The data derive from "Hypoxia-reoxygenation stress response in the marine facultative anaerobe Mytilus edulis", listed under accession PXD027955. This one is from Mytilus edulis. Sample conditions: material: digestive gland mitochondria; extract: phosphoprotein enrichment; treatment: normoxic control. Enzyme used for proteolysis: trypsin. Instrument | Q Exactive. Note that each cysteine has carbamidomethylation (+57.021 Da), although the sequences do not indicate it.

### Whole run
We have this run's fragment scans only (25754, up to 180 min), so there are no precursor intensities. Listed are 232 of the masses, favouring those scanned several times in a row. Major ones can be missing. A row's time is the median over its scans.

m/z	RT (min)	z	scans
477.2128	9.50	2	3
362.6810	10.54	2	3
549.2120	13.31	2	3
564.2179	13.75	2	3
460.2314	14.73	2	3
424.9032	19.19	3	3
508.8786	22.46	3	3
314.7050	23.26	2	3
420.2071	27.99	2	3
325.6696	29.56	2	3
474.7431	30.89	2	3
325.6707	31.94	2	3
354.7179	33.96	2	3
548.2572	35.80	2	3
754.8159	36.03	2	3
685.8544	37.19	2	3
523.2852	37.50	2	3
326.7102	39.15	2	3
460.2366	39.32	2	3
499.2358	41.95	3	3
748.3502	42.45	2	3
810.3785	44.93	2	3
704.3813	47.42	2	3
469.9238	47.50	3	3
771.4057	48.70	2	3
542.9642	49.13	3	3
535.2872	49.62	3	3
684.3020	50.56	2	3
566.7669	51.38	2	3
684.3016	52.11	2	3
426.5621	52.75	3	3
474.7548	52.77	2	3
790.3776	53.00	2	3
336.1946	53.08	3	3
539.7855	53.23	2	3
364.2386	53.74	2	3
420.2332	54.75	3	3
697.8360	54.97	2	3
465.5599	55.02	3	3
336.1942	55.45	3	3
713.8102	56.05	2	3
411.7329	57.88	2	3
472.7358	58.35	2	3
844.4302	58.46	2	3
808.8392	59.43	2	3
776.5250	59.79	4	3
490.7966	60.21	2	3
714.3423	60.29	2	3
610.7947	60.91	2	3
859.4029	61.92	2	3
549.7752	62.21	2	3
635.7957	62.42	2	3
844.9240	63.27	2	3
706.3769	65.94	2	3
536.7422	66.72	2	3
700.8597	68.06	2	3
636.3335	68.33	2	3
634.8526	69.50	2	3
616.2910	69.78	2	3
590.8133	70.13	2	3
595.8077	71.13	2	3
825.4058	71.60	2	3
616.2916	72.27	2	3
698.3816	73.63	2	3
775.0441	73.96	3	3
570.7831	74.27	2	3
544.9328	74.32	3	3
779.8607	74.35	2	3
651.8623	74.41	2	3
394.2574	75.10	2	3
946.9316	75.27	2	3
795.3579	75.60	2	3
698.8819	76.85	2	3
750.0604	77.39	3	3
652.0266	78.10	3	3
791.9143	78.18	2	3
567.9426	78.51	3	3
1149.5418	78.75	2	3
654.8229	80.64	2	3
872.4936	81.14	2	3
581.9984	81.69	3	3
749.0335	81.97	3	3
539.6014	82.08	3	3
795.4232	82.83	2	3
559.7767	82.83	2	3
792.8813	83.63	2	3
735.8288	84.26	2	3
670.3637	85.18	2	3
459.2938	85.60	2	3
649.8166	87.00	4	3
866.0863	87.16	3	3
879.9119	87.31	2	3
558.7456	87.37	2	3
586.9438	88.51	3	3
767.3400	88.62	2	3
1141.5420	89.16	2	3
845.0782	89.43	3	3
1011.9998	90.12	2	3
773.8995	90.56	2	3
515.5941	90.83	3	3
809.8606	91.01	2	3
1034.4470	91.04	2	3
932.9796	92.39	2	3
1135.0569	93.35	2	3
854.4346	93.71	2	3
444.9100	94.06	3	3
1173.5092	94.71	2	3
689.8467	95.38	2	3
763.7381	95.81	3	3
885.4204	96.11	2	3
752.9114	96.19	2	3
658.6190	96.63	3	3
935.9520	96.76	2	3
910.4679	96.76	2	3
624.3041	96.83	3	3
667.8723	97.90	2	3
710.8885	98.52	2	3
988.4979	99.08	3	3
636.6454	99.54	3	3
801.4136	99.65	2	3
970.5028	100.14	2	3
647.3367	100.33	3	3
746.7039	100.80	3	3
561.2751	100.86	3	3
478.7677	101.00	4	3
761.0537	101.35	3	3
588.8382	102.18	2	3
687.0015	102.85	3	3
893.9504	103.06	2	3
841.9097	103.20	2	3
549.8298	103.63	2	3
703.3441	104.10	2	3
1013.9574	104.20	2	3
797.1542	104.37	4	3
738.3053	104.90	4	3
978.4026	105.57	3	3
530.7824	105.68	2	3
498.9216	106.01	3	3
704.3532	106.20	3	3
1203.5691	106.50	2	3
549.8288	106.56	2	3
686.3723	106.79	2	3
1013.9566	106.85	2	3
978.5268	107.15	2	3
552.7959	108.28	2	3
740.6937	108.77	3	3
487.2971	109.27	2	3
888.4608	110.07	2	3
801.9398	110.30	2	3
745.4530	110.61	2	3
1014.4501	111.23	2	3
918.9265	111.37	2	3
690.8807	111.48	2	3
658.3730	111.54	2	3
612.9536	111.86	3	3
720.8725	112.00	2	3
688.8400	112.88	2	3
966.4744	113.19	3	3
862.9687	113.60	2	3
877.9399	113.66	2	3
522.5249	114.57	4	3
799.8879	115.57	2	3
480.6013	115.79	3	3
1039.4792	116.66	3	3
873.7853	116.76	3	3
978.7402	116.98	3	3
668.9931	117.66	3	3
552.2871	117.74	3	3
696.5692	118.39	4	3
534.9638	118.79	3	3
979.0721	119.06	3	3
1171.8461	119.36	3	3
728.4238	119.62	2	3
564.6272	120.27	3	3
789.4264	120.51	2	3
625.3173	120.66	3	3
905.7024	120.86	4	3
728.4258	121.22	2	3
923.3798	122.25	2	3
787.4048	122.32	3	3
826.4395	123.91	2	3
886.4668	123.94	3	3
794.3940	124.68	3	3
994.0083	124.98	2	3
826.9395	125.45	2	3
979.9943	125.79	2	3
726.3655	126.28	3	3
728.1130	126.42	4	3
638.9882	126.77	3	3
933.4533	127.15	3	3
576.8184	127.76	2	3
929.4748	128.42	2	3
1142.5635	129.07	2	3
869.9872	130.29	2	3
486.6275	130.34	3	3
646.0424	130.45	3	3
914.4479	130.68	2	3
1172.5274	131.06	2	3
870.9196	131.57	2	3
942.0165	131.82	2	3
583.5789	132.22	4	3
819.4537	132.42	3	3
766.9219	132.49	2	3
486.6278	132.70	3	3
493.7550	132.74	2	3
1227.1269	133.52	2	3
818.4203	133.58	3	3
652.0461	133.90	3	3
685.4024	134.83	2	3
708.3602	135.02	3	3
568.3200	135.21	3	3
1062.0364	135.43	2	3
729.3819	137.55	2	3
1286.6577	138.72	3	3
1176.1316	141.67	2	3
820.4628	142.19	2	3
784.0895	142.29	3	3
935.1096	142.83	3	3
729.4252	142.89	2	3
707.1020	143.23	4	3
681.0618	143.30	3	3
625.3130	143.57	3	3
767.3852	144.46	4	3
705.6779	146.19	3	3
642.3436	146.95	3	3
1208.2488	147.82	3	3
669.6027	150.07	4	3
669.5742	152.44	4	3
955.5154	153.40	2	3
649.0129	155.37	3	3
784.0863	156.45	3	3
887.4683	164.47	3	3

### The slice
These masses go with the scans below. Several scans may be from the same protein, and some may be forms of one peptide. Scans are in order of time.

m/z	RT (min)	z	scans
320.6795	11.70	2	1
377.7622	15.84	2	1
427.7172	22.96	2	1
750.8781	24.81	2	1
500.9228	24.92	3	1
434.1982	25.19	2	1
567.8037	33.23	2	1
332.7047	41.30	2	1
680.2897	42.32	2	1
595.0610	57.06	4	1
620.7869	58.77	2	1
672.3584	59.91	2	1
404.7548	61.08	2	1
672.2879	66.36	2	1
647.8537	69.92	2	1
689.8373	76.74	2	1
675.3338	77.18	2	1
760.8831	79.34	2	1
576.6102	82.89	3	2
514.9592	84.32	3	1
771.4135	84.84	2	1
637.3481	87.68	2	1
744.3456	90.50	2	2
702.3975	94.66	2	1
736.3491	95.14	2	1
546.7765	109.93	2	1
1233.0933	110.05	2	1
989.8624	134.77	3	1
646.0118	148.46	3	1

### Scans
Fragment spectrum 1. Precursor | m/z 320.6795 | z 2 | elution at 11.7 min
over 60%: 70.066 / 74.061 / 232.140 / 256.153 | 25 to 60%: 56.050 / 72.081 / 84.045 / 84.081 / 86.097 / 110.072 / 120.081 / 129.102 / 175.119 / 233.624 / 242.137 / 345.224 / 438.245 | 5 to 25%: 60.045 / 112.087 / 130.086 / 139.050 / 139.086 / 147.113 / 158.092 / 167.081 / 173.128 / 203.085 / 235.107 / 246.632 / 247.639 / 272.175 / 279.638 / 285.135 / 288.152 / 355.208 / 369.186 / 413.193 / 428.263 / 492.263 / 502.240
Labelled peaks: none
Proposed peptide: unknown

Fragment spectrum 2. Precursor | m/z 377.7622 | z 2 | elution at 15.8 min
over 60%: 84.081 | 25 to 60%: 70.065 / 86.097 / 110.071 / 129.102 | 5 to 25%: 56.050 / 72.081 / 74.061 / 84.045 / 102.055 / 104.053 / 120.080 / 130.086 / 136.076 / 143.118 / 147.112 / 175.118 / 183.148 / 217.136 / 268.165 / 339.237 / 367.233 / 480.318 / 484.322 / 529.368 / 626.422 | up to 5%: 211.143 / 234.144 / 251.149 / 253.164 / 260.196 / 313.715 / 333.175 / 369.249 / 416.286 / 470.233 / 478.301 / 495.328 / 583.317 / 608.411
Labelled peaks: y1 +K = 147.112 | y2 +I = 260.196 | y4 +GV = 416.286 | y5 +L = 529.368 | y6 +P = 626.422 | y6 2+ = 313.715 | b3 +KPL = 339.237 | b5 +GV = 495.328 | b6 +I = 608.411 | y1-H2O = 129.102 | y1-NH3 = 130.086 | b5-NH3 = 478.301 | p-NH3 2+ = 369.249 | int(PLG) = 268.165 | int(PLGV) = 367.233 | int(PLGVI) = 480.318 | imm(P) = 70.065 | imm(V) = 72.081 | imm(K-NH3) = 84.081 | imm(L/I) = 86.097
Proposed peptide: KPLGVIK (prob. 99%)
From: SLC37A1_2 (MEDL_52844, A0A8S3UAH7)

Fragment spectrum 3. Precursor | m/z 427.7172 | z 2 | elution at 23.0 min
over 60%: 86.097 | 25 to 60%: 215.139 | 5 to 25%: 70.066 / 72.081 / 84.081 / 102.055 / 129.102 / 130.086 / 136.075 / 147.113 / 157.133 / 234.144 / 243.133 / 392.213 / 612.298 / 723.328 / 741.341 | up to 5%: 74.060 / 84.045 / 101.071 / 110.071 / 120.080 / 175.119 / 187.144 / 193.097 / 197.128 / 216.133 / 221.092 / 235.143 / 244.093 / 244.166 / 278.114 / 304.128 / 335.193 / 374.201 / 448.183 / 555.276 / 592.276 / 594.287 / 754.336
Labelled peaks: y1 +K = 147.113 | y2 +S = 234.144 | y3 +T = 335.193 | y4 +G = 392.213 | y5 +Y = 555.276 | y6 +G = 612.298 | y7 +E = 741.341 | b2 +LE = 243.133 | y1-H2O = 129.102 | y1-NH3 = 130.086 | y2-H2O = 216.133 | y4-H2O = 374.201 | y6-H2O = 594.287 | y7-H2O = 723.328 | a2 = 215.139 | int(GY-CO) = 193.097 | int(GY) = 221.092 | int(GYG) = 278.114 | imm(T) = 74.060 | imm(E-H2O) = 84.045 | imm(K-NH3) = 84.081 | imm(L/I) = 86.097 | imm(E) = 102.055 | imm(Y) = 136.075
Proposed peptide: LEGYGTSK (prob. 99%)
From: Uncharacterized protein (MEDL_51380, A0A8S3UDI1)

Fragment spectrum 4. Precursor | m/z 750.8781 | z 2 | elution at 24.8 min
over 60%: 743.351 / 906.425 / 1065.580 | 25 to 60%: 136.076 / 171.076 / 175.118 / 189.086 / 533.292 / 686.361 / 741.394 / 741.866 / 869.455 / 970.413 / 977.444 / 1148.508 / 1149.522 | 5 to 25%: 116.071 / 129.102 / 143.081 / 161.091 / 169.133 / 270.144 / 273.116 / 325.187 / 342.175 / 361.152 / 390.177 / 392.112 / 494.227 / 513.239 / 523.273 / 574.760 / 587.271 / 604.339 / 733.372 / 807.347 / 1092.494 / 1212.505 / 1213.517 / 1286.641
Labelled peaks: y1 +R = 175.118 | y5 = 604.339 | y6 +H = 741.394 | y7 +Q = 869.455 | y9 +PV = 1065.580 | y9 2+ = 533.292 | b3 +QSG = 273.116 | p-H2O 2+ = 741.866 | int(PVQ) = 325.187 | imm(Y) = 136.076
Proposed peptide: QSGYPVQHTVQTR (prob. 99%)
From: Constitutive coactivator of PPAR-gamma-like protein 1,Constitutive coactivator of PPAR-gamma-like protein 2 (MEDL_65602, A0A8S3VKE3)

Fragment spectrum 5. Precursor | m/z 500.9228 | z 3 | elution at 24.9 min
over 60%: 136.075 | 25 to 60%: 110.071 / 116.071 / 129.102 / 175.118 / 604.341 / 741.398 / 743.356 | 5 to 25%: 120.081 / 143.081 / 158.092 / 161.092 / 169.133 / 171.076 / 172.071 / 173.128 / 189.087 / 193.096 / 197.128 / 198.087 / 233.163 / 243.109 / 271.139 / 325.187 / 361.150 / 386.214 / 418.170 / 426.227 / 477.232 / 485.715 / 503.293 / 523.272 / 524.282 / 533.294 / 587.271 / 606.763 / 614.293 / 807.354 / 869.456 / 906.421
Same neutral mass as scan 4, at another charge and at about the same time. Shared peaks include scan 4's y1, y5, y6, y7 and y9 2+.
Labelled peaks: y1 +R = 175.118 | y4 +VQT = 503.293 | y5 +T = 604.341 | y6 +H = 741.398 | y7 +Q = 869.456 | y9 2+ +PV = 533.294 | y1-NH3 = 158.092 | y3-H2O = 386.214 | y7-H2O 2+ = 426.227 | y9-H2O 2+ = 524.282 | b2-H2O = 198.087 | b4-H2O = 418.170 | b6-H2O = 614.293 | int(PV-CO) = 169.133 | int(PV) = 197.128 | int(PVQ) = 325.187 | imm(H) = 110.071 | imm(Y) = 136.075
Proposed peptide: QSGYPVQHTVQTR (prob. 99%)
From: Constitutive coactivator of PPAR-gamma-like protein 1,Constitutive coactivator of PPAR-gamma-like protein 2 (MEDL_65602, A0A8S3VKE3)

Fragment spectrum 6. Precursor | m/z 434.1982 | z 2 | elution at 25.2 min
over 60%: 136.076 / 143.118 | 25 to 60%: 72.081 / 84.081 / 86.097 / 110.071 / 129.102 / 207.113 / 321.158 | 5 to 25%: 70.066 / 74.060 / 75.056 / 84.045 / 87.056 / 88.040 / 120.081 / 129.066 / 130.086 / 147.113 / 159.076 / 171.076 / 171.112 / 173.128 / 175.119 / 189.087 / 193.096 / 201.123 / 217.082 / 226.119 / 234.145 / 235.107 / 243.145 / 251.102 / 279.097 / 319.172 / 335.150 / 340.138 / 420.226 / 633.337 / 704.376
Labelled peaks: none
Proposed peptide: unidentified

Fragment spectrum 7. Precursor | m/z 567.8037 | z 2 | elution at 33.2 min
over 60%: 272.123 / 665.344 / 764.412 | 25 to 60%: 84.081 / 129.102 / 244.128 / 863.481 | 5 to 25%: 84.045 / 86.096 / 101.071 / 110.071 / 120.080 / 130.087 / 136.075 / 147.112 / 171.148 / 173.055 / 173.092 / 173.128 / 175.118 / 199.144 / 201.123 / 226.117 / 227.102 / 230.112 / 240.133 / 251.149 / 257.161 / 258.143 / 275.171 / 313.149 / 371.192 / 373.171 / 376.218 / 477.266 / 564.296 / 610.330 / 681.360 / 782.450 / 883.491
Labelled peaks: y1 +K = 147.112 | y2 +Q = 275.171 | y3 +T = 376.218 | y4 +T = 477.266 | y5 +S = 564.296 | y6 +T = 665.344 | y7 +V = 764.412 | y8 +V = 863.481 | b2 +DG = 173.055 | b3 +V = 272.123 | b4 +V = 371.192 | y1-H2O = 129.102 | y1-NH3 = 130.087 | y2-H2O = 257.161 | y2-NH3 = 258.143 | a3 = 244.128 | int(VV-CO) = 171.148 | int(VT-CO) = 173.128 | int(VV) = 199.144 | int(VT) = 201.123 | int(TQ) = 230.112 | imm(Q-NH3) = 84.045 | imm(K-NH3) = 84.081 | imm(Q) = 101.071
Proposed peptide: DGVVVTSTTQK (prob. 99%)
From: SLK (MEDL_49682, A0A8S3U181)

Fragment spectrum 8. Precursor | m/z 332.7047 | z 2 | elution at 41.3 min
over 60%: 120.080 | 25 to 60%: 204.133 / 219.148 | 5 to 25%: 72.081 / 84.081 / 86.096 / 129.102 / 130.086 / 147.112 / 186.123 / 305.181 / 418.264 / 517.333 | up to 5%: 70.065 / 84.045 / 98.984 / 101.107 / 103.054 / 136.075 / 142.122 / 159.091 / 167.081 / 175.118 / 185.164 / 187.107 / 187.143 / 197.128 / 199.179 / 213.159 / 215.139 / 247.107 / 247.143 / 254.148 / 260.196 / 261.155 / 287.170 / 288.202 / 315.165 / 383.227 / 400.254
Labelled peaks: none
Proposed peptide: unassigned

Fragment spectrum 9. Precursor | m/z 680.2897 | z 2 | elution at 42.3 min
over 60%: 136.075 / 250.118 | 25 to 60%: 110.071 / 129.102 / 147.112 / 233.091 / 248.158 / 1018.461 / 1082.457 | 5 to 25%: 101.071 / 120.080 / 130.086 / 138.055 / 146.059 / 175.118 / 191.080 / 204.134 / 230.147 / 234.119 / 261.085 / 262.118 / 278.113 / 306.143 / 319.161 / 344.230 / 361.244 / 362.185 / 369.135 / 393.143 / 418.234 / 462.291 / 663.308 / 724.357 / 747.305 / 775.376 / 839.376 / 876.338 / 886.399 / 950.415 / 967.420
Labelled peaks: y1 +K = 147.112 | y2 +T = 248.158 | y3 +L = 361.244 | y4 +T = 462.291 | y6 +M[Oxidation]D = 724.357 | y7 +D = 839.376 | y9 +DQ = 1082.457 | b2 +NY = 278.113 | b3 +D = 393.143 | y1-H2O = 129.102 | y1-NH3 = 130.086 | y2-H2O = 230.147 | y7-CH4SO = 775.376 | y8-NH3 = 950.415 | y9-CH4SO = 1018.461 | b2-NH3 = 261.085 | a2 = 250.118 | imm(Q) = 101.071 | imm(Y) = 136.075
Proposed peptide: NYDQDM[Oxidation]DTLTK (prob. 99%)
From: SLK (MEDL_49682, A0A8S3U181)

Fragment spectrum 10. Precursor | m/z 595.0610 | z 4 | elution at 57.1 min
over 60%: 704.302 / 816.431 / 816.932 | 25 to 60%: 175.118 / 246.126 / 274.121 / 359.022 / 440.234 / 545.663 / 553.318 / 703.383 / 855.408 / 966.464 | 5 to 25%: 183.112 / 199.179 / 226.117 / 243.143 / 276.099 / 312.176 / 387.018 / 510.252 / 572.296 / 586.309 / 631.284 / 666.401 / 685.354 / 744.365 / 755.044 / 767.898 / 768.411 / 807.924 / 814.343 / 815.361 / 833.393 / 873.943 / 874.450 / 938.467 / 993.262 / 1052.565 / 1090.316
Labelled peaks: y1 +R = 175.118 | y2 +H = 312.176 | y3 +Q = 440.234 | y4 +L = 553.318 | y5 +L = 666.401 | y12 2+ = 703.383 | y13 2+ +E = 767.898 | y14 2+ +P = 816.431 | y15 2+ +D = 873.943 | b2 +IC = 274.121 | b6 = 744.365 | b15 2+ = 855.408 | y14-NH3 2+ = 807.924 | a2 = 246.126 | int(NK) = 243.143 | y14 2+ iso1 = 816.932 | y15 2+ iso1 = 874.450
Proposed peptide: ICLNKDPEQRPTAGELLQHR with an M+2 precursor (prob. 98%)
From: SLK (MEDL_49682, A0A8S3U181)

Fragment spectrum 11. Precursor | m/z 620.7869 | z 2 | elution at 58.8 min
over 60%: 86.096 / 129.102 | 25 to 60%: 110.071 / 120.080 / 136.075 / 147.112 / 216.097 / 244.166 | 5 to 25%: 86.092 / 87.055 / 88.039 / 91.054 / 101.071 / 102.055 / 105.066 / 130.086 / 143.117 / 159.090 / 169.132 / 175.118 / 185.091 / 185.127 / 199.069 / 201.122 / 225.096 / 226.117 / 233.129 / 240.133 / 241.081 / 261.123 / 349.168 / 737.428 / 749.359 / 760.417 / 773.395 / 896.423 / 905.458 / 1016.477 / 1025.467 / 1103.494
Labelled peaks: y1 +K = 147.112 | y3 +SD = 349.168 | y7 = 749.359 | y8 +F = 896.423 | y9 +E = 1025.467 | b2 +SQ = 216.097 | y1-H2O = 129.102 | y1-NH3 = 130.086 | b2-NH3 = 199.069 | imm(L/I) = 86.096 | imm(D) = 88.039 | imm(Q) = 101.071 | imm(E) = 102.055 | imm(F) = 120.080
Proposed peptide: SQEFSAELSDK (prob. 99%)
From: NGEF (MEDL_27258, A0A8S3S4E4)

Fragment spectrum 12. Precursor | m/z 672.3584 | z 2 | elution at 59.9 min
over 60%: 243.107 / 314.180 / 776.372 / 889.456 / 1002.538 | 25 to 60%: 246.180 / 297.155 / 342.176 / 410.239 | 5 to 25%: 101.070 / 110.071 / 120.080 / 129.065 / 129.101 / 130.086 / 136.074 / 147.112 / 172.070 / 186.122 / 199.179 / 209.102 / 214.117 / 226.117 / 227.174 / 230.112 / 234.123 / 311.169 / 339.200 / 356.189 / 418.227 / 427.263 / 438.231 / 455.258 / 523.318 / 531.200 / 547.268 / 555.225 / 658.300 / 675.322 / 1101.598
Labelled peaks: y1 +K = 147.112 | y2 +V = 246.180 | y4 +GD = 418.227 | y5 +E = 547.268 | y6 +Q = 675.322 | y7 +T = 776.372 | y8 +L = 889.456 | y9 +L = 1002.538 | y10 +V = 1101.598 | b2 +AG = 129.065 | b3 +N = 243.107 | b4 +V = 342.176 | b5 +L = 455.258 | y1-H2O = 129.101 | y1-NH3 = 130.086 | y6-NH3 = 658.300 | b5-NH3 = 438.231 | a2 = 101.070 | a4 = 314.180 | a5 = 427.263 | int(GN) = 172.070 | int(NV-CO) = 186.122 | int(LL-CO) = 199.179 | int(NV) = 214.117 | int(LL) = 227.174 | int(TQ) = 230.112
Proposed peptide: AGNVLLTQEGDVK (prob. 99%)
From: SLK (MEDL_49682, A0A8S3U181)

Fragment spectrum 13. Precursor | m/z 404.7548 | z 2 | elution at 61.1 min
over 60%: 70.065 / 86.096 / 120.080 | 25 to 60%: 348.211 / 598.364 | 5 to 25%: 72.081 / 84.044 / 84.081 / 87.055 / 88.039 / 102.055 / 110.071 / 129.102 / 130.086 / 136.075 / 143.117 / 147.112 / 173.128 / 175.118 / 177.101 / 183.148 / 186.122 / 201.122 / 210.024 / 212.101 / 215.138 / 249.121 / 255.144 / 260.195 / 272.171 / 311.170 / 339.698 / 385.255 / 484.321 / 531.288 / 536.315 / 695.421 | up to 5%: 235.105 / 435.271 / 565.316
Labelled peaks: y1 +R = 175.118 | y2 +P = 272.171 | y3 +L = 385.255 | y4 +V = 484.321 | y5 +N = 598.364 | y6 +P = 695.421 | y6 2+ = 348.211 | y2-NH3 = 255.144 | y6-NH3 2+ = 339.698 | a2 = 183.148 | int(PN) = 212.101 | int(PNV) = 311.170 | imm(P) = 70.065 | imm(V) = 72.081 | imm(L/I) = 86.096 | imm(N) = 87.055
Proposed peptide: LPNVLPR (prob. 98%)
From: Constitutive coactivator of PPAR-gamma-like protein 1,Constitutive coactivator of PPAR-gamma-like protein 2 (MEDL_65602, A0A8S3VKE3)

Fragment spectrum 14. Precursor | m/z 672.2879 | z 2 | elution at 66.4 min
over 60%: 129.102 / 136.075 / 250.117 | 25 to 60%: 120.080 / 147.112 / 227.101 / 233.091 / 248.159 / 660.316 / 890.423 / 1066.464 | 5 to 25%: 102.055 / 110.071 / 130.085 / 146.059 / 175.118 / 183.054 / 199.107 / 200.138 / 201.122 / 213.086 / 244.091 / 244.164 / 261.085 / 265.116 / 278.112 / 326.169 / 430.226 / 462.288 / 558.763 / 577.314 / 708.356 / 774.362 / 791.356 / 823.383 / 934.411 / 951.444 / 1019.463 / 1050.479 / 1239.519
Compared with scan 9, the neutral mass is about 16.00 Da lighter. Recurring here: that scan's b2, y1, y2 and y4. Moved by the same mass: scan 9's y6 to 708.356, y7 to 823.383, y9 to 1066.464.
Labelled peaks: y1 +K = 147.112 | y2 +T = 248.159 | y4 +TL = 462.288 | y5 +D = 577.314 | y6 +M = 708.356 | y7 +D = 823.383 | y8 +Q = 951.444 | y9 +D = 1066.464 | b2 +NY = 278.112 | y1-H2O = 129.102 | y1-NH3 = 130.085 | y8-NH3 = 934.411 | b2-NH3 = 261.085 | a2 = 250.117 | int(DQ) = 244.091 | imm(Y) = 136.075
Proposed peptide: NYDQDMDTLTK (prob. 90%)
From: SLK (MEDL_49682, A0A8S3U181)

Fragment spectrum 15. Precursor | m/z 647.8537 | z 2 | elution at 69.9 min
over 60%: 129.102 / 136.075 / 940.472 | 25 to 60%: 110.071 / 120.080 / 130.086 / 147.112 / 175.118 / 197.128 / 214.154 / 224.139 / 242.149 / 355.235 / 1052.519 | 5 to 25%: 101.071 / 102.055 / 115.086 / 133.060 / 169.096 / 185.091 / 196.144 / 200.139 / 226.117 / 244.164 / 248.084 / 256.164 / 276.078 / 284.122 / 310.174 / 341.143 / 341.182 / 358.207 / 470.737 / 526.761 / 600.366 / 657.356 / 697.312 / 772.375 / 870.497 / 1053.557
Labelled peaks: y1 +K = 147.112 | y2 +P = 244.164 | y3 +N = 358.207 | y6 +GIE = 657.356 | y7 +D = 772.375 | y9 +PA = 940.472 | y9 2+ = 470.737 | y10 +I = 1053.557 | b2 +QL = 242.149 | b3 +I = 355.235 | y1-H2O = 129.102 | y1-NH3 = 130.086 | y3-NH3 = 341.182 | b2-H2O = 224.139 | a1 = 101.071 | a2 = 214.154 | int(PA) = 169.096 | int(PAD) = 284.122 | int(ENP) = 341.143 | imm(E) = 102.055
Proposed peptide: QLIPADGIENPK (prob. 99%)
From: SEC24 (MEDL_36708, A0A8S3SYM0)

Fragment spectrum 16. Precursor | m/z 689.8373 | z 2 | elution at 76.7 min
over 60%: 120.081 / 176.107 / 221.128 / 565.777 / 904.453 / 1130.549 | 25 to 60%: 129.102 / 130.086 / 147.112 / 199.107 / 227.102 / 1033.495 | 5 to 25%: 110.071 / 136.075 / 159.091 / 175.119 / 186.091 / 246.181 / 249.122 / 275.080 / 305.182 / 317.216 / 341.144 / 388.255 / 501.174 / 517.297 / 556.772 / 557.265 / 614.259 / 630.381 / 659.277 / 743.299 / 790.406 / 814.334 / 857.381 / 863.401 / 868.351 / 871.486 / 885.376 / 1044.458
Labelled peaks: y1 +K = 147.112 | y2 +V = 246.181 | y3 +A = 317.216 | y4 +A = 388.255 | y5 +E = 517.297 | y6 +I = 630.381 | y7 +C = 790.406 | y8 +N = 904.453 | y9 +E = 1033.495 | y10 +P = 1130.549 | y10 2+ = 565.777 | b2 +FT = 249.122 | y1-H2O = 129.102 | y1-NH3 = 130.086 | y10-H2O 2+ = 556.772 | y10-NH3 2+ = 557.265 | a2 = 221.128 | int(TP) = 199.107 | int(PE) = 227.102 | int(NC) = 275.080 | int(PEN) = 341.144 | int(PENC) = 501.174 | int(PENCI) = 614.259 | int(PENCIE) = 743.299 | imm(F) = 120.081
Proposed peptide: FTPENCIEAAVK (prob. 99%)
From: Constitutive coactivator of PPAR-gamma-like protein 1,Constitutive coactivator of PPAR-gamma-like protein 2 (MEDL_65602, A0A8S3VKE3)

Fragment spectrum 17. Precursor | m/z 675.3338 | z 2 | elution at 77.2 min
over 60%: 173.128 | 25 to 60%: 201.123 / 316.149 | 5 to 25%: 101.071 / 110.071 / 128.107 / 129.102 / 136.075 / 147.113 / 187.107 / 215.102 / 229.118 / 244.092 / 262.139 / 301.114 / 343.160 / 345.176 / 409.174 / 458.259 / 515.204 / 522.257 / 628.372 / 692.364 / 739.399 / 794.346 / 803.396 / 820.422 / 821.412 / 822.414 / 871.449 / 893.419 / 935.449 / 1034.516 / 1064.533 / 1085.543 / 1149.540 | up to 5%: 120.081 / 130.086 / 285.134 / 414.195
Labelled peaks: y1 +K = 147.113 | y2 +D = 262.139 | y3 +M[Oxidation] = 409.174 | y4 +I = 522.257 | y6 +GI = 692.364 | y7 +Q = 820.422 | y8 +D = 935.449 | y9 +V = 1034.516 | y10 +D = 1149.540 | b2 +SI = 201.123 | b3 +D = 316.149 | y1-H2O = 129.102 | y1-NH3 = 130.086 | y3-CH4SO = 345.176 | y4-CH4SO = 458.259 | y7-NH3 = 803.396 | y8-CH4SO = 871.449 | y10-CH4SO = 1085.543 | a2 = 173.128 | int(DV-CO) = 187.107 | int(DV) = 215.102 | int(ID) = 229.118 | int(DQ) = 244.092 | int(DQG) = 301.114 | int(VDQ) = 343.160 | int(DQGI) = 414.195 | imm(Q) = 101.071
Proposed peptide: SIDVDQGIIM[Oxidation]DK (prob. 99%)
From: Uncharacterized protein (MEDL_51380, A0A8S3UDI1)

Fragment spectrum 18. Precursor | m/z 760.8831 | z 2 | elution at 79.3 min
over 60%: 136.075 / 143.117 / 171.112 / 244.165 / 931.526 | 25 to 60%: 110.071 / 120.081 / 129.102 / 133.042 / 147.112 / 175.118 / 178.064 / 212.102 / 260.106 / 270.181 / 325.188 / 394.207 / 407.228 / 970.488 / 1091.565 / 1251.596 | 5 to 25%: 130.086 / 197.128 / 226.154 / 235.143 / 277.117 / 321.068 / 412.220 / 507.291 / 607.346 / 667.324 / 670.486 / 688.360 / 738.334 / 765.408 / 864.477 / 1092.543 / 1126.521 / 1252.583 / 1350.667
Labelled peaks: y1 +K = 147.112 | y2 +P = 244.165 | y3 +Y = 407.228 | y5 +SI = 607.346 | y8 +PNL = 931.526 | y9 +C = 1091.565 | y10 +C = 1251.596 | y11 +V = 1350.667 | b2 +AV = 171.112 | b3 +V = 270.181 | y1-H2O = 129.102 | y1-NH3 = 130.086 | y2-H2O = 226.154 | y11-NH3 2+ = 667.324 | a2 = 143.117 | int(PN) = 212.102 | int(VC) = 260.106 | int(CC) = 321.068 | int(PNL) = 325.188 | int(PNLS) = 412.220 | imm(C(cam)) = 133.042 | imm(Y) = 136.075
Proposed peptide: AVVCCPNLSIYPK (prob. 99%)
From: PCME (MEDL_7284, A0A8S3QC97)

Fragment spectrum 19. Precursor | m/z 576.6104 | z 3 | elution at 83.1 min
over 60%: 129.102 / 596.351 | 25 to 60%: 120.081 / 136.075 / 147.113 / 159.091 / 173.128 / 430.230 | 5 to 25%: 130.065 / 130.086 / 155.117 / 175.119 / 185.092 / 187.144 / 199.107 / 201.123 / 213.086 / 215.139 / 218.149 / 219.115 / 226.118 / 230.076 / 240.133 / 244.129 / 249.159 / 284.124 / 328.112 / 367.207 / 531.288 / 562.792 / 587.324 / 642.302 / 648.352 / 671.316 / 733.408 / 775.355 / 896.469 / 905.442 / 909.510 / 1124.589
Labelled peaks: y1 +R = 175.119 | y5 = 596.351 | y6 +H = 733.408 | y6 2+ = 367.207 | y7 +Y = 896.469 | y9 +DL = 1124.589 | y9 2+ = 562.792 | b2 +ND = 230.076 | imm(Y) = 136.075
Proposed peptide: NDCTLDLYHPNIPR (prob. 90%)
From: PCME (MEDL_7284, A0A8S3QC97)

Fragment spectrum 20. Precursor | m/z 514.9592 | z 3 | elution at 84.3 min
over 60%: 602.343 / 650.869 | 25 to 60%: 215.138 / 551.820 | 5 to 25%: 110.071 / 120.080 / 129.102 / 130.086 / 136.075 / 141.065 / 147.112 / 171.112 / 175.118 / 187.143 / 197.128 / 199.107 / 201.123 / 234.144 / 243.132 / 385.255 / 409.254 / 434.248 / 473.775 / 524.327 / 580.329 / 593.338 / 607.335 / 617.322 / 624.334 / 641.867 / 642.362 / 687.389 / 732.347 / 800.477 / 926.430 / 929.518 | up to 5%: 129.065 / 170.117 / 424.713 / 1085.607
Labelled peaks: y1 +R = 175.118 | y3 +PI = 385.255 | y6 2+ +LYR = 409.254 | y7 2+ +E = 473.775 | y9 2+ +GV = 551.820 | y10 2+ +T = 602.343 | y11 2+ +P = 650.869 | y11 3+ = 434.248 | b2 +EL = 243.132 | y4-NH3 = 524.327 | y5-NH3 = 687.389 | y6-NH3 = 800.477 | y7-NH3 = 929.518 | y9-NH3 = 1085.607 | y10-H2O 2+ = 593.338 | y11-H2O 2+ = 641.867 | y11-NH3 2+ = 642.362 | a2 = 215.138 | int(PT-CO) = 171.112 | int(PT) = 199.107 | imm(Y) = 136.075
Proposed peptide: ELPTGVELYRPIR (prob. 99%)
From: Constitutive coactivator of PPAR-gamma-like protein 1,Constitutive coactivator of PPAR-gamma-like protein 2 (MEDL_65602, A0A8S3VKE3)

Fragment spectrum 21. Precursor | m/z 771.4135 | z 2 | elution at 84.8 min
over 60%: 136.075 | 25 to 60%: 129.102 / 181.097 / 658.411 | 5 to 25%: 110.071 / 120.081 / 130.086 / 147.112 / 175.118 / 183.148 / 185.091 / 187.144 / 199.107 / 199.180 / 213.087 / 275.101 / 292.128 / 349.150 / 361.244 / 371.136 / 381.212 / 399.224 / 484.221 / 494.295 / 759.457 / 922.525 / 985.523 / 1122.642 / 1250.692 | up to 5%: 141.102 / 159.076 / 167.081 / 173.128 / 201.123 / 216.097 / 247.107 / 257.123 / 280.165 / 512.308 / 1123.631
Labelled peaks: y1 +K = 147.112 | y3 +TI = 361.244 | y6 +PSL = 658.411 | y7 +T = 759.457 | y8 +Y = 922.525 | y10 +SI = 1122.642 | y12 +GA = 1250.692 | b2 +YQ = 292.128 | b3 +G = 349.150 | y1-H2O = 129.102 | y1-NH3 = 130.086 | b2-NH3 = 275.101 | int(AS) = 159.076 | int(PS-H2O) = 167.081 | int(SI-CO) = 173.128 | int(TP-H2O) = 181.097 | int(PS) = 185.091 | int(TP) = 199.107 | int(SI) = 201.123 | int(GAS) = 216.097 | int(QGA) = 257.123 | int(TPSL) = 399.224 | int(PSLTI) = 512.308 | imm(Y) = 136.075
Proposed peptide: YQGASIYTPSLTIK (prob. 99%)
From: Uncharacterized protein (MEDL_51380, A0A8S3UDI1)

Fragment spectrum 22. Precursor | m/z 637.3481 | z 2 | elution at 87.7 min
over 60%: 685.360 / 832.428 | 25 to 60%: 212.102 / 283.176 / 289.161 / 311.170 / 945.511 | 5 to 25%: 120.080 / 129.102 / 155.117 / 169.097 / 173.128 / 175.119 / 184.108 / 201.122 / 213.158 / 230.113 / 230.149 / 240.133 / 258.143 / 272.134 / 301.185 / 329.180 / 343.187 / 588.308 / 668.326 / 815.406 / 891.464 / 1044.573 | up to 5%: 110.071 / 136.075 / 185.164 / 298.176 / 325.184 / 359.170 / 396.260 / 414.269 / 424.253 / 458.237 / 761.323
Labelled peaks: y1 +R = 175.119 | y2 +N = 289.161 | y5 +AID = 588.308 | y6 +P = 685.360 | y6 2+ = 343.187 | y7 +F = 832.428 | y8 +I = 945.511 | y9 +V = 1044.573 | b3 +AGT = 230.113 | b4 +V = 329.180 | y2-NH3 = 272.134 | y7-NH3 = 815.406 | b3-H2O = 212.102 | b4-H2O = 311.170 | b5-H2O = 424.253 | a4 = 301.185 | int(PA) = 169.097 | int(TV-CO) = 173.128 | int(VI-CO) = 185.164 | int(TV) = 201.122 | int(VI) = 213.158 | int(GTV-H2O) = 240.133 | int(GTV) = 258.143 | imm(F) = 120.080
Proposed peptide: AGTVIFPAIDNR (prob. 99%)
From: Uncharacterized protein (MEDL_51380, A0A8S3UDI1)

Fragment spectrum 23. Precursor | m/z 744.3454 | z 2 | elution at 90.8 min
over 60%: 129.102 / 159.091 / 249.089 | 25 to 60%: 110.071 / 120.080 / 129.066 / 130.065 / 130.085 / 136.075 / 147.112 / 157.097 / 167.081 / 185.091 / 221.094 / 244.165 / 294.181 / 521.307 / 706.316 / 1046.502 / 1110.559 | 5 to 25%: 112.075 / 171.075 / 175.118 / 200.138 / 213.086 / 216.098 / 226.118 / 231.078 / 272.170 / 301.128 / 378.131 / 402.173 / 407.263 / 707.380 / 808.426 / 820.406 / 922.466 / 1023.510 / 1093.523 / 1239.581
Labelled peaks: y1 +K = 147.112 | y2 +F = 294.181 | y3 +I = 407.263 | y4 +N = 521.307 | y5 +W = 707.380 | y6 +T = 808.426 | y7 +N = 922.466 | y8 +T = 1023.510 | y9 +S = 1110.559 | y10 +E = 1239.581 | b2 +M[Oxidation]T = 249.089 | b3 +E = 378.131 | y1-H2O = 129.102 | y1-NH3 = 130.085 | y9-NH3 = 1093.523 | b2-CH4SO = 185.091 | b2-H2O = 231.078 | a2 = 221.094 | int(TN) = 216.098 | int(WN) = 301.128 | int(NTW) = 402.173 | imm(F) = 120.080 | imm(W) = 159.091
Proposed peptide: M[Oxidation]TESTNTWNIFK (prob. 99%)
From: Uncharacterized protein (MEDL_51380, A0A8S3UDI1)

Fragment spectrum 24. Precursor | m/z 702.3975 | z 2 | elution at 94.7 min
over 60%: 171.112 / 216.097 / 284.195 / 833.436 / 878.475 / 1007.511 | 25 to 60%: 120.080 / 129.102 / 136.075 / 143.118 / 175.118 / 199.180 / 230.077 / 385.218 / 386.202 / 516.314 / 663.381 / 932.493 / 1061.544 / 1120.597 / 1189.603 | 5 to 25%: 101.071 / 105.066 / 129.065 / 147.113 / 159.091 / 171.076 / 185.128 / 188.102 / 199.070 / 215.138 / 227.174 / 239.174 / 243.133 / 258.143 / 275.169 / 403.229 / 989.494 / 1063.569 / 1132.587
Labelled peaks: y1 +K = 147.113 | y2 +Q = 275.169 | y3 +Q = 403.229 | y4 +L = 516.314 | y5 +F = 663.381 | y7 +SQ = 878.475 | y8 +E = 1007.511 | y9 +L = 1120.597 | b2 +VA = 171.112 | b3 +L = 284.195 | y1-H2O = 129.102 | y2-NH3 = 258.143 | y3-H2O = 385.218 | y3-NH3 = 386.202 | y8-H2O = 989.494 | a2 = 143.118 | int(AL) = 185.128 | int(SQ-CO) = 188.102 | int(LL-CO) = 199.180 | int(LE-CO) = 215.138 | int(SQ) = 216.097 | int(LL) = 227.174 | int(LE) = 243.133 | imm(Q) = 101.071 | imm(F) = 120.080
Proposed peptide: VALLESQFLQQK (prob. 99%)
From: SLK (MEDL_49682, A0A8S3U181)

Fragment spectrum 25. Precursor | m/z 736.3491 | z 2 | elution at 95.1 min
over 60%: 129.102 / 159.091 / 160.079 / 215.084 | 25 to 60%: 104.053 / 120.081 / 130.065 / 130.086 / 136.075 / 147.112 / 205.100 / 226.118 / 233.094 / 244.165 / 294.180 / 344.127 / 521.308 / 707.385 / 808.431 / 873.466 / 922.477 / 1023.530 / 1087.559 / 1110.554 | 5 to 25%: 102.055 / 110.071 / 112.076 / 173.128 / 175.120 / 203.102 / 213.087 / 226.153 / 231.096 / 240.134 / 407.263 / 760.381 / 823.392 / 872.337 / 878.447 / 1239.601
Against scan 23, this peptide measures about 15.99 Da lighter. Recurring here: scan 23's y3, y4, y5, y6, y7, y8, y9 and y10. Moved by the same mass: that scan's b2 to 233.094.
Labelled peaks: y1 +K = 147.112 | y2 +F = 294.180 | y3 +I = 407.263 | y4 +N = 521.308 | y5 +W = 707.385 | y6 +T = 808.431 | y7 +N = 922.477 | y8 +T = 1023.530 | y9 +S = 1110.554 | y10 +E = 1239.601 | b2 +MT = 233.094 | y1-H2O = 129.102 | y1-NH3 = 130.086 | b2-H2O = 215.084 | b3-H2O = 344.127 | a2 = 205.100 | int(TE-CO) = 203.102 | int(TE-H2O) = 213.087 | int(TE) = 231.096 | imm(E) = 102.055 | imm(M) = 104.053 | imm(F) = 120.081 | imm(W) = 159.091
Proposed peptide: MTESTNTWNIFK (prob. 99%)
From: Uncharacterized protein (MEDL_51380, A0A8S3UDI1)

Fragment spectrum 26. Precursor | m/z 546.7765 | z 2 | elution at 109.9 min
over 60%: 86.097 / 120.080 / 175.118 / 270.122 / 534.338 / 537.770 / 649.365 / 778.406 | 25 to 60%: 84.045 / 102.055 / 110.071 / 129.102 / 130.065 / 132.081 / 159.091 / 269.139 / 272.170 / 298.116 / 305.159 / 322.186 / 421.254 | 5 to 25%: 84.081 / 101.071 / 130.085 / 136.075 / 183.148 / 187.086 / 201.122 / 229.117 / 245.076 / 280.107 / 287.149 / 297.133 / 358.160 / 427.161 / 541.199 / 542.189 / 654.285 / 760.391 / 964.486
Labelled peaks: y1 +R = 175.118 | y2 +F = 322.186 | y3 +V = 421.254 | y4 +L = 534.338 | y5 +D = 649.365 | y6 +E = 778.406 | y7 +W = 964.486 | y2-NH3 = 305.159 | y6-H2O = 760.391 | b2-H2O = 297.133 | b2-NH3 = 298.116 | b3-NH3 = 427.161 | b4-H2O = 541.199 | b4-NH3 = 542.189 | b5-H2O = 654.285 | a1 = 101.071 | a2 = 287.149 | p-H2O 2+ = 537.770 | int(DL-CO) = 201.122 | int(DL) = 229.117 | int(ED) = 245.076 | int(EDL) = 358.160 | imm(E-H2O) = 84.045 | imm(L/I) = 86.097 | imm(E) = 102.055 | imm(F) = 120.080 | imm(W) = 159.091
Proposed peptide: QWEDLVFR (prob. 99%)
From: SLK (MEDL_49682, A0A8S3U181)

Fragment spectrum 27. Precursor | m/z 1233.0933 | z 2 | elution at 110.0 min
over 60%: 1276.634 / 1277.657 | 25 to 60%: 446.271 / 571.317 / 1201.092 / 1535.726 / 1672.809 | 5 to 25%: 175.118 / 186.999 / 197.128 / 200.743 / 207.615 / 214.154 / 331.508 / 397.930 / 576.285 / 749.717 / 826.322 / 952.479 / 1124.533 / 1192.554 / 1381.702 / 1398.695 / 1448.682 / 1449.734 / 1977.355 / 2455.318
Labelled peaks: y1 +R = 175.118 | y4 +TAV = 446.271 | y8 = 952.479 | y11 +PIN = 1276.634 | y13 +GD = 1448.682 | y14 +S = 1535.726 | y15 +H = 1672.809 | b13 = 1398.695 | b11-CH4SO = 1124.533
Proposed peptide: FVDGLM[Oxidation]IHSGDPINEYVDTAVR with an M+1 precursor (prob. 90%)
From: 40S ribosomal protein S3 (MEDL_56750, A0A8S3UUA7)

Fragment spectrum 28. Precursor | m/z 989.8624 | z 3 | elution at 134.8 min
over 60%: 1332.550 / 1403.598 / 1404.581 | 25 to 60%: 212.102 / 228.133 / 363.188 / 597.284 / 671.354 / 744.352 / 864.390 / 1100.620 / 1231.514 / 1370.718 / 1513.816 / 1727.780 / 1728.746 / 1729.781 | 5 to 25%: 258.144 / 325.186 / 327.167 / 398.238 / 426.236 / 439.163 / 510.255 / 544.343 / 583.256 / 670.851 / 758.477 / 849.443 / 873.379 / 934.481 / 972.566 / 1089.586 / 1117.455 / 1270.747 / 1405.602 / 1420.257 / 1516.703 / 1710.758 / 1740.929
Labelled peaks: y5 = 544.343 | y7 +TL = 758.477 | y9 +VD = 972.566 | y10 +Q = 1100.620 | y12 +GL = 1270.747 | y14 +QD = 1513.816 | y25 2+ = 1370.718 | y26 2+ +V = 1420.257 | b10 = 1089.586 | b12 2+ +HN[Deamidated] = 671.354 | b15 2+ +IQD = 849.443 | b17 2+ +GL = 934.481 | int(GLQV) = 398.238
Proposed peptide: KVFASISDQLHN[Deamidated]IQDGLQVDTLANVLK (prob. 55%); alternatively KVFASISDQLHNIQ[Deamidated]DGLQVDTLANVLK (prob. 20%); alternatively KVFASISDQ[Deamidated]LHNIQDGLQVDTLANVLK (prob. 5%)
The doubt is over which residue is modified.
From: Uncharacterized protein (MEDL_51380, A0A8S3UDI1)

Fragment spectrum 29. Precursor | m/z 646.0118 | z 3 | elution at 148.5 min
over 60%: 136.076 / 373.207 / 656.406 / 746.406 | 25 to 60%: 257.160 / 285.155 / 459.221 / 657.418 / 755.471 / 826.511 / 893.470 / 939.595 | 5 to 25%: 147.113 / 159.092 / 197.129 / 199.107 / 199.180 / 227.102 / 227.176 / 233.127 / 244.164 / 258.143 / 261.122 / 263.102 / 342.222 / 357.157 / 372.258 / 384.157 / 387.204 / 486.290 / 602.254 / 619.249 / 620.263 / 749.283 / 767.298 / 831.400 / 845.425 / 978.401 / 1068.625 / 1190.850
Labelled peaks: y1 +K = 147.113 | y3 +PE = 373.207 | y4 +L = 486.290 | y6 +PY = 746.406 | y7 +F = 893.470 | b2 +LI = 227.176 | b3 +C = 387.204 | b7 = 845.425 | y2-H2O = 258.143 | a2 = 199.180 | int(CPV) = 357.157 | int(PVFD) = 459.221 | imm(Y) = 136.076
Proposed peptide: LICPVFDVVFPYLPEK (prob. 99%)
From: SLC5A6 (MEDL_12487, A0A8S3QQ25)

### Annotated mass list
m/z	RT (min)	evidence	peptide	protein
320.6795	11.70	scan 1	no label	-
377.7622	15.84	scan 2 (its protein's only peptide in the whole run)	KPLGVIK	SLC37A1_2 (A0A8S3UAH7) (rests on one peptide)
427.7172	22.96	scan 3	LEGYGTSK	Uncharacterized protein (A0A8S3UDI1)
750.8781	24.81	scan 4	QSGYPVQHTVQTR	Constitutive coactivator of PPAR-gamma-like protein 1,Constitutive coactivator of PPAR-gamma-like protein 2 (A0A8S3VKE3)
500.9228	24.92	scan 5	QSGYPVQHTVQTR	Constitutive coactivator of PPAR-gamma-like protein 1,Constitutive coactivator of PPAR-gamma-like protein 2 (A0A8S3VKE3)
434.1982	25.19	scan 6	no label	-
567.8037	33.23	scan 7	DGVVVTSTTQK	SLK (A0A8S3U181)
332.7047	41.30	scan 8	no label	-
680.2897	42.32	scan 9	NYDQDM[Oxidation]DTLTK	SLK (A0A8S3U181)
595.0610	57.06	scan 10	ICLNKDPEQRPTAGELLQHR with an M+2 precursor	SLK (A0A8S3U181)
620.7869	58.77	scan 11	SQEFSAELSDK	NGEF (A0A8S3S4E4)
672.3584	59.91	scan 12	AGNVLLTQEGDVK	SLK (A0A8S3U181)
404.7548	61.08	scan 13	LPNVLPR	Constitutive coactivator of PPAR-gamma-like protein 1,Constitutive coactivator of PPAR-gamma-like protein 2 (A0A8S3VKE3)
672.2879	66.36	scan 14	NYDQDMDTLTK	SLK (A0A8S3U181)
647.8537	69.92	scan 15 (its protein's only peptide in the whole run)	QLIPADGIENPK	SEC24 (A0A8S3SYM0) (rests on one peptide)
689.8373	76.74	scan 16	FTPENCIEAAVK	Constitutive coactivator of PPAR-gamma-like protein 1,Constitutive coactivator of PPAR-gamma-like protein 2 (A0A8S3VKE3)
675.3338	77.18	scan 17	SIDVDQGIIM[Oxidation]DK	Uncharacterized protein (A0A8S3UDI1)
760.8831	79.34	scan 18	AVVCCPNLSIYPK	PCME (A0A8S3QC97)
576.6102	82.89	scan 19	NDCTLDLYHPNIPR	PCME (A0A8S3QC97)
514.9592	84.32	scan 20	ELPTGVELYRPIR	Constitutive coactivator of PPAR-gamma-like protein 1,Constitutive coactivator of PPAR-gamma-like protein 2 (A0A8S3VKE3)
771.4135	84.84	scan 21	YQGASIYTPSLTIK	Uncharacterized protein (A0A8S3UDI1)
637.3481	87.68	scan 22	AGTVIFPAIDNR	Uncharacterized protein (A0A8S3UDI1)
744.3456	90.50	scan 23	M[Oxidation]TESTNTWNIFK	Uncharacterized protein (A0A8S3UDI1)
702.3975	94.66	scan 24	VALLESQFLQQK	SLK (A0A8S3U181)
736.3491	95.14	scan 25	MTESTNTWNIFK	Uncharacterized protein (A0A8S3UDI1)
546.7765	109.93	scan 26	QWEDLVFR	SLK (A0A8S3U181)
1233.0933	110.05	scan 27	FVDGLM[Oxidation]IHSGDPINEYVDTAVR with an M+1 precursor	40S ribosomal protein S3 (A0A8S3UUA7)
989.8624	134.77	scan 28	KVFASISDQLHN[Deamidated]IQDGLQVDTLANVLK (site uncertain)	Uncharacterized protein (A0A8S3UDI1)
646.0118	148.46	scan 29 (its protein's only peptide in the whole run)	LICPVFDVVFPYLPEK	SLC5A6 (A0A8S3QQ25) (rests on one peptide)

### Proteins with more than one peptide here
- Scans 3, 17, 21, 22, 23, 25 and 28: 6 peptides of Uncharacterized protein (MEDL_51380, A0A8S3UDI1). These scans cover residues 168-179, 327-340, 708-719, 1007-1033, 1435-1442 and 1573-1584 of its 1690 residues.
- Scans 4, 5, 13, 16 and 20: 4 peptides of Constitutive coactivator of PPAR-gamma-like protein 1,Constitutive coactivator of PPAR-gamma-like protein 2 (MEDL_65602, A0A8S3VKE3). These scans cover residues 270-281, 340-352, 501-513 and 684-690 of its 1119 residues.
- Scans 7, 9, 10, 12, 14, 24 and 26: 6 peptides of SLK (MEDL_49682, A0A8S3U181). These scans cover residues 164-176, 277-296, 805-815, 878-888, 991-1002 and 1135-1142 of its 1788 residues.
- Scans 18 and 19: 2 peptides of PCME (MEDL_7284, A0A8S3QC97). These scans cover residues 128-141 and 181-193 of its 547 residues.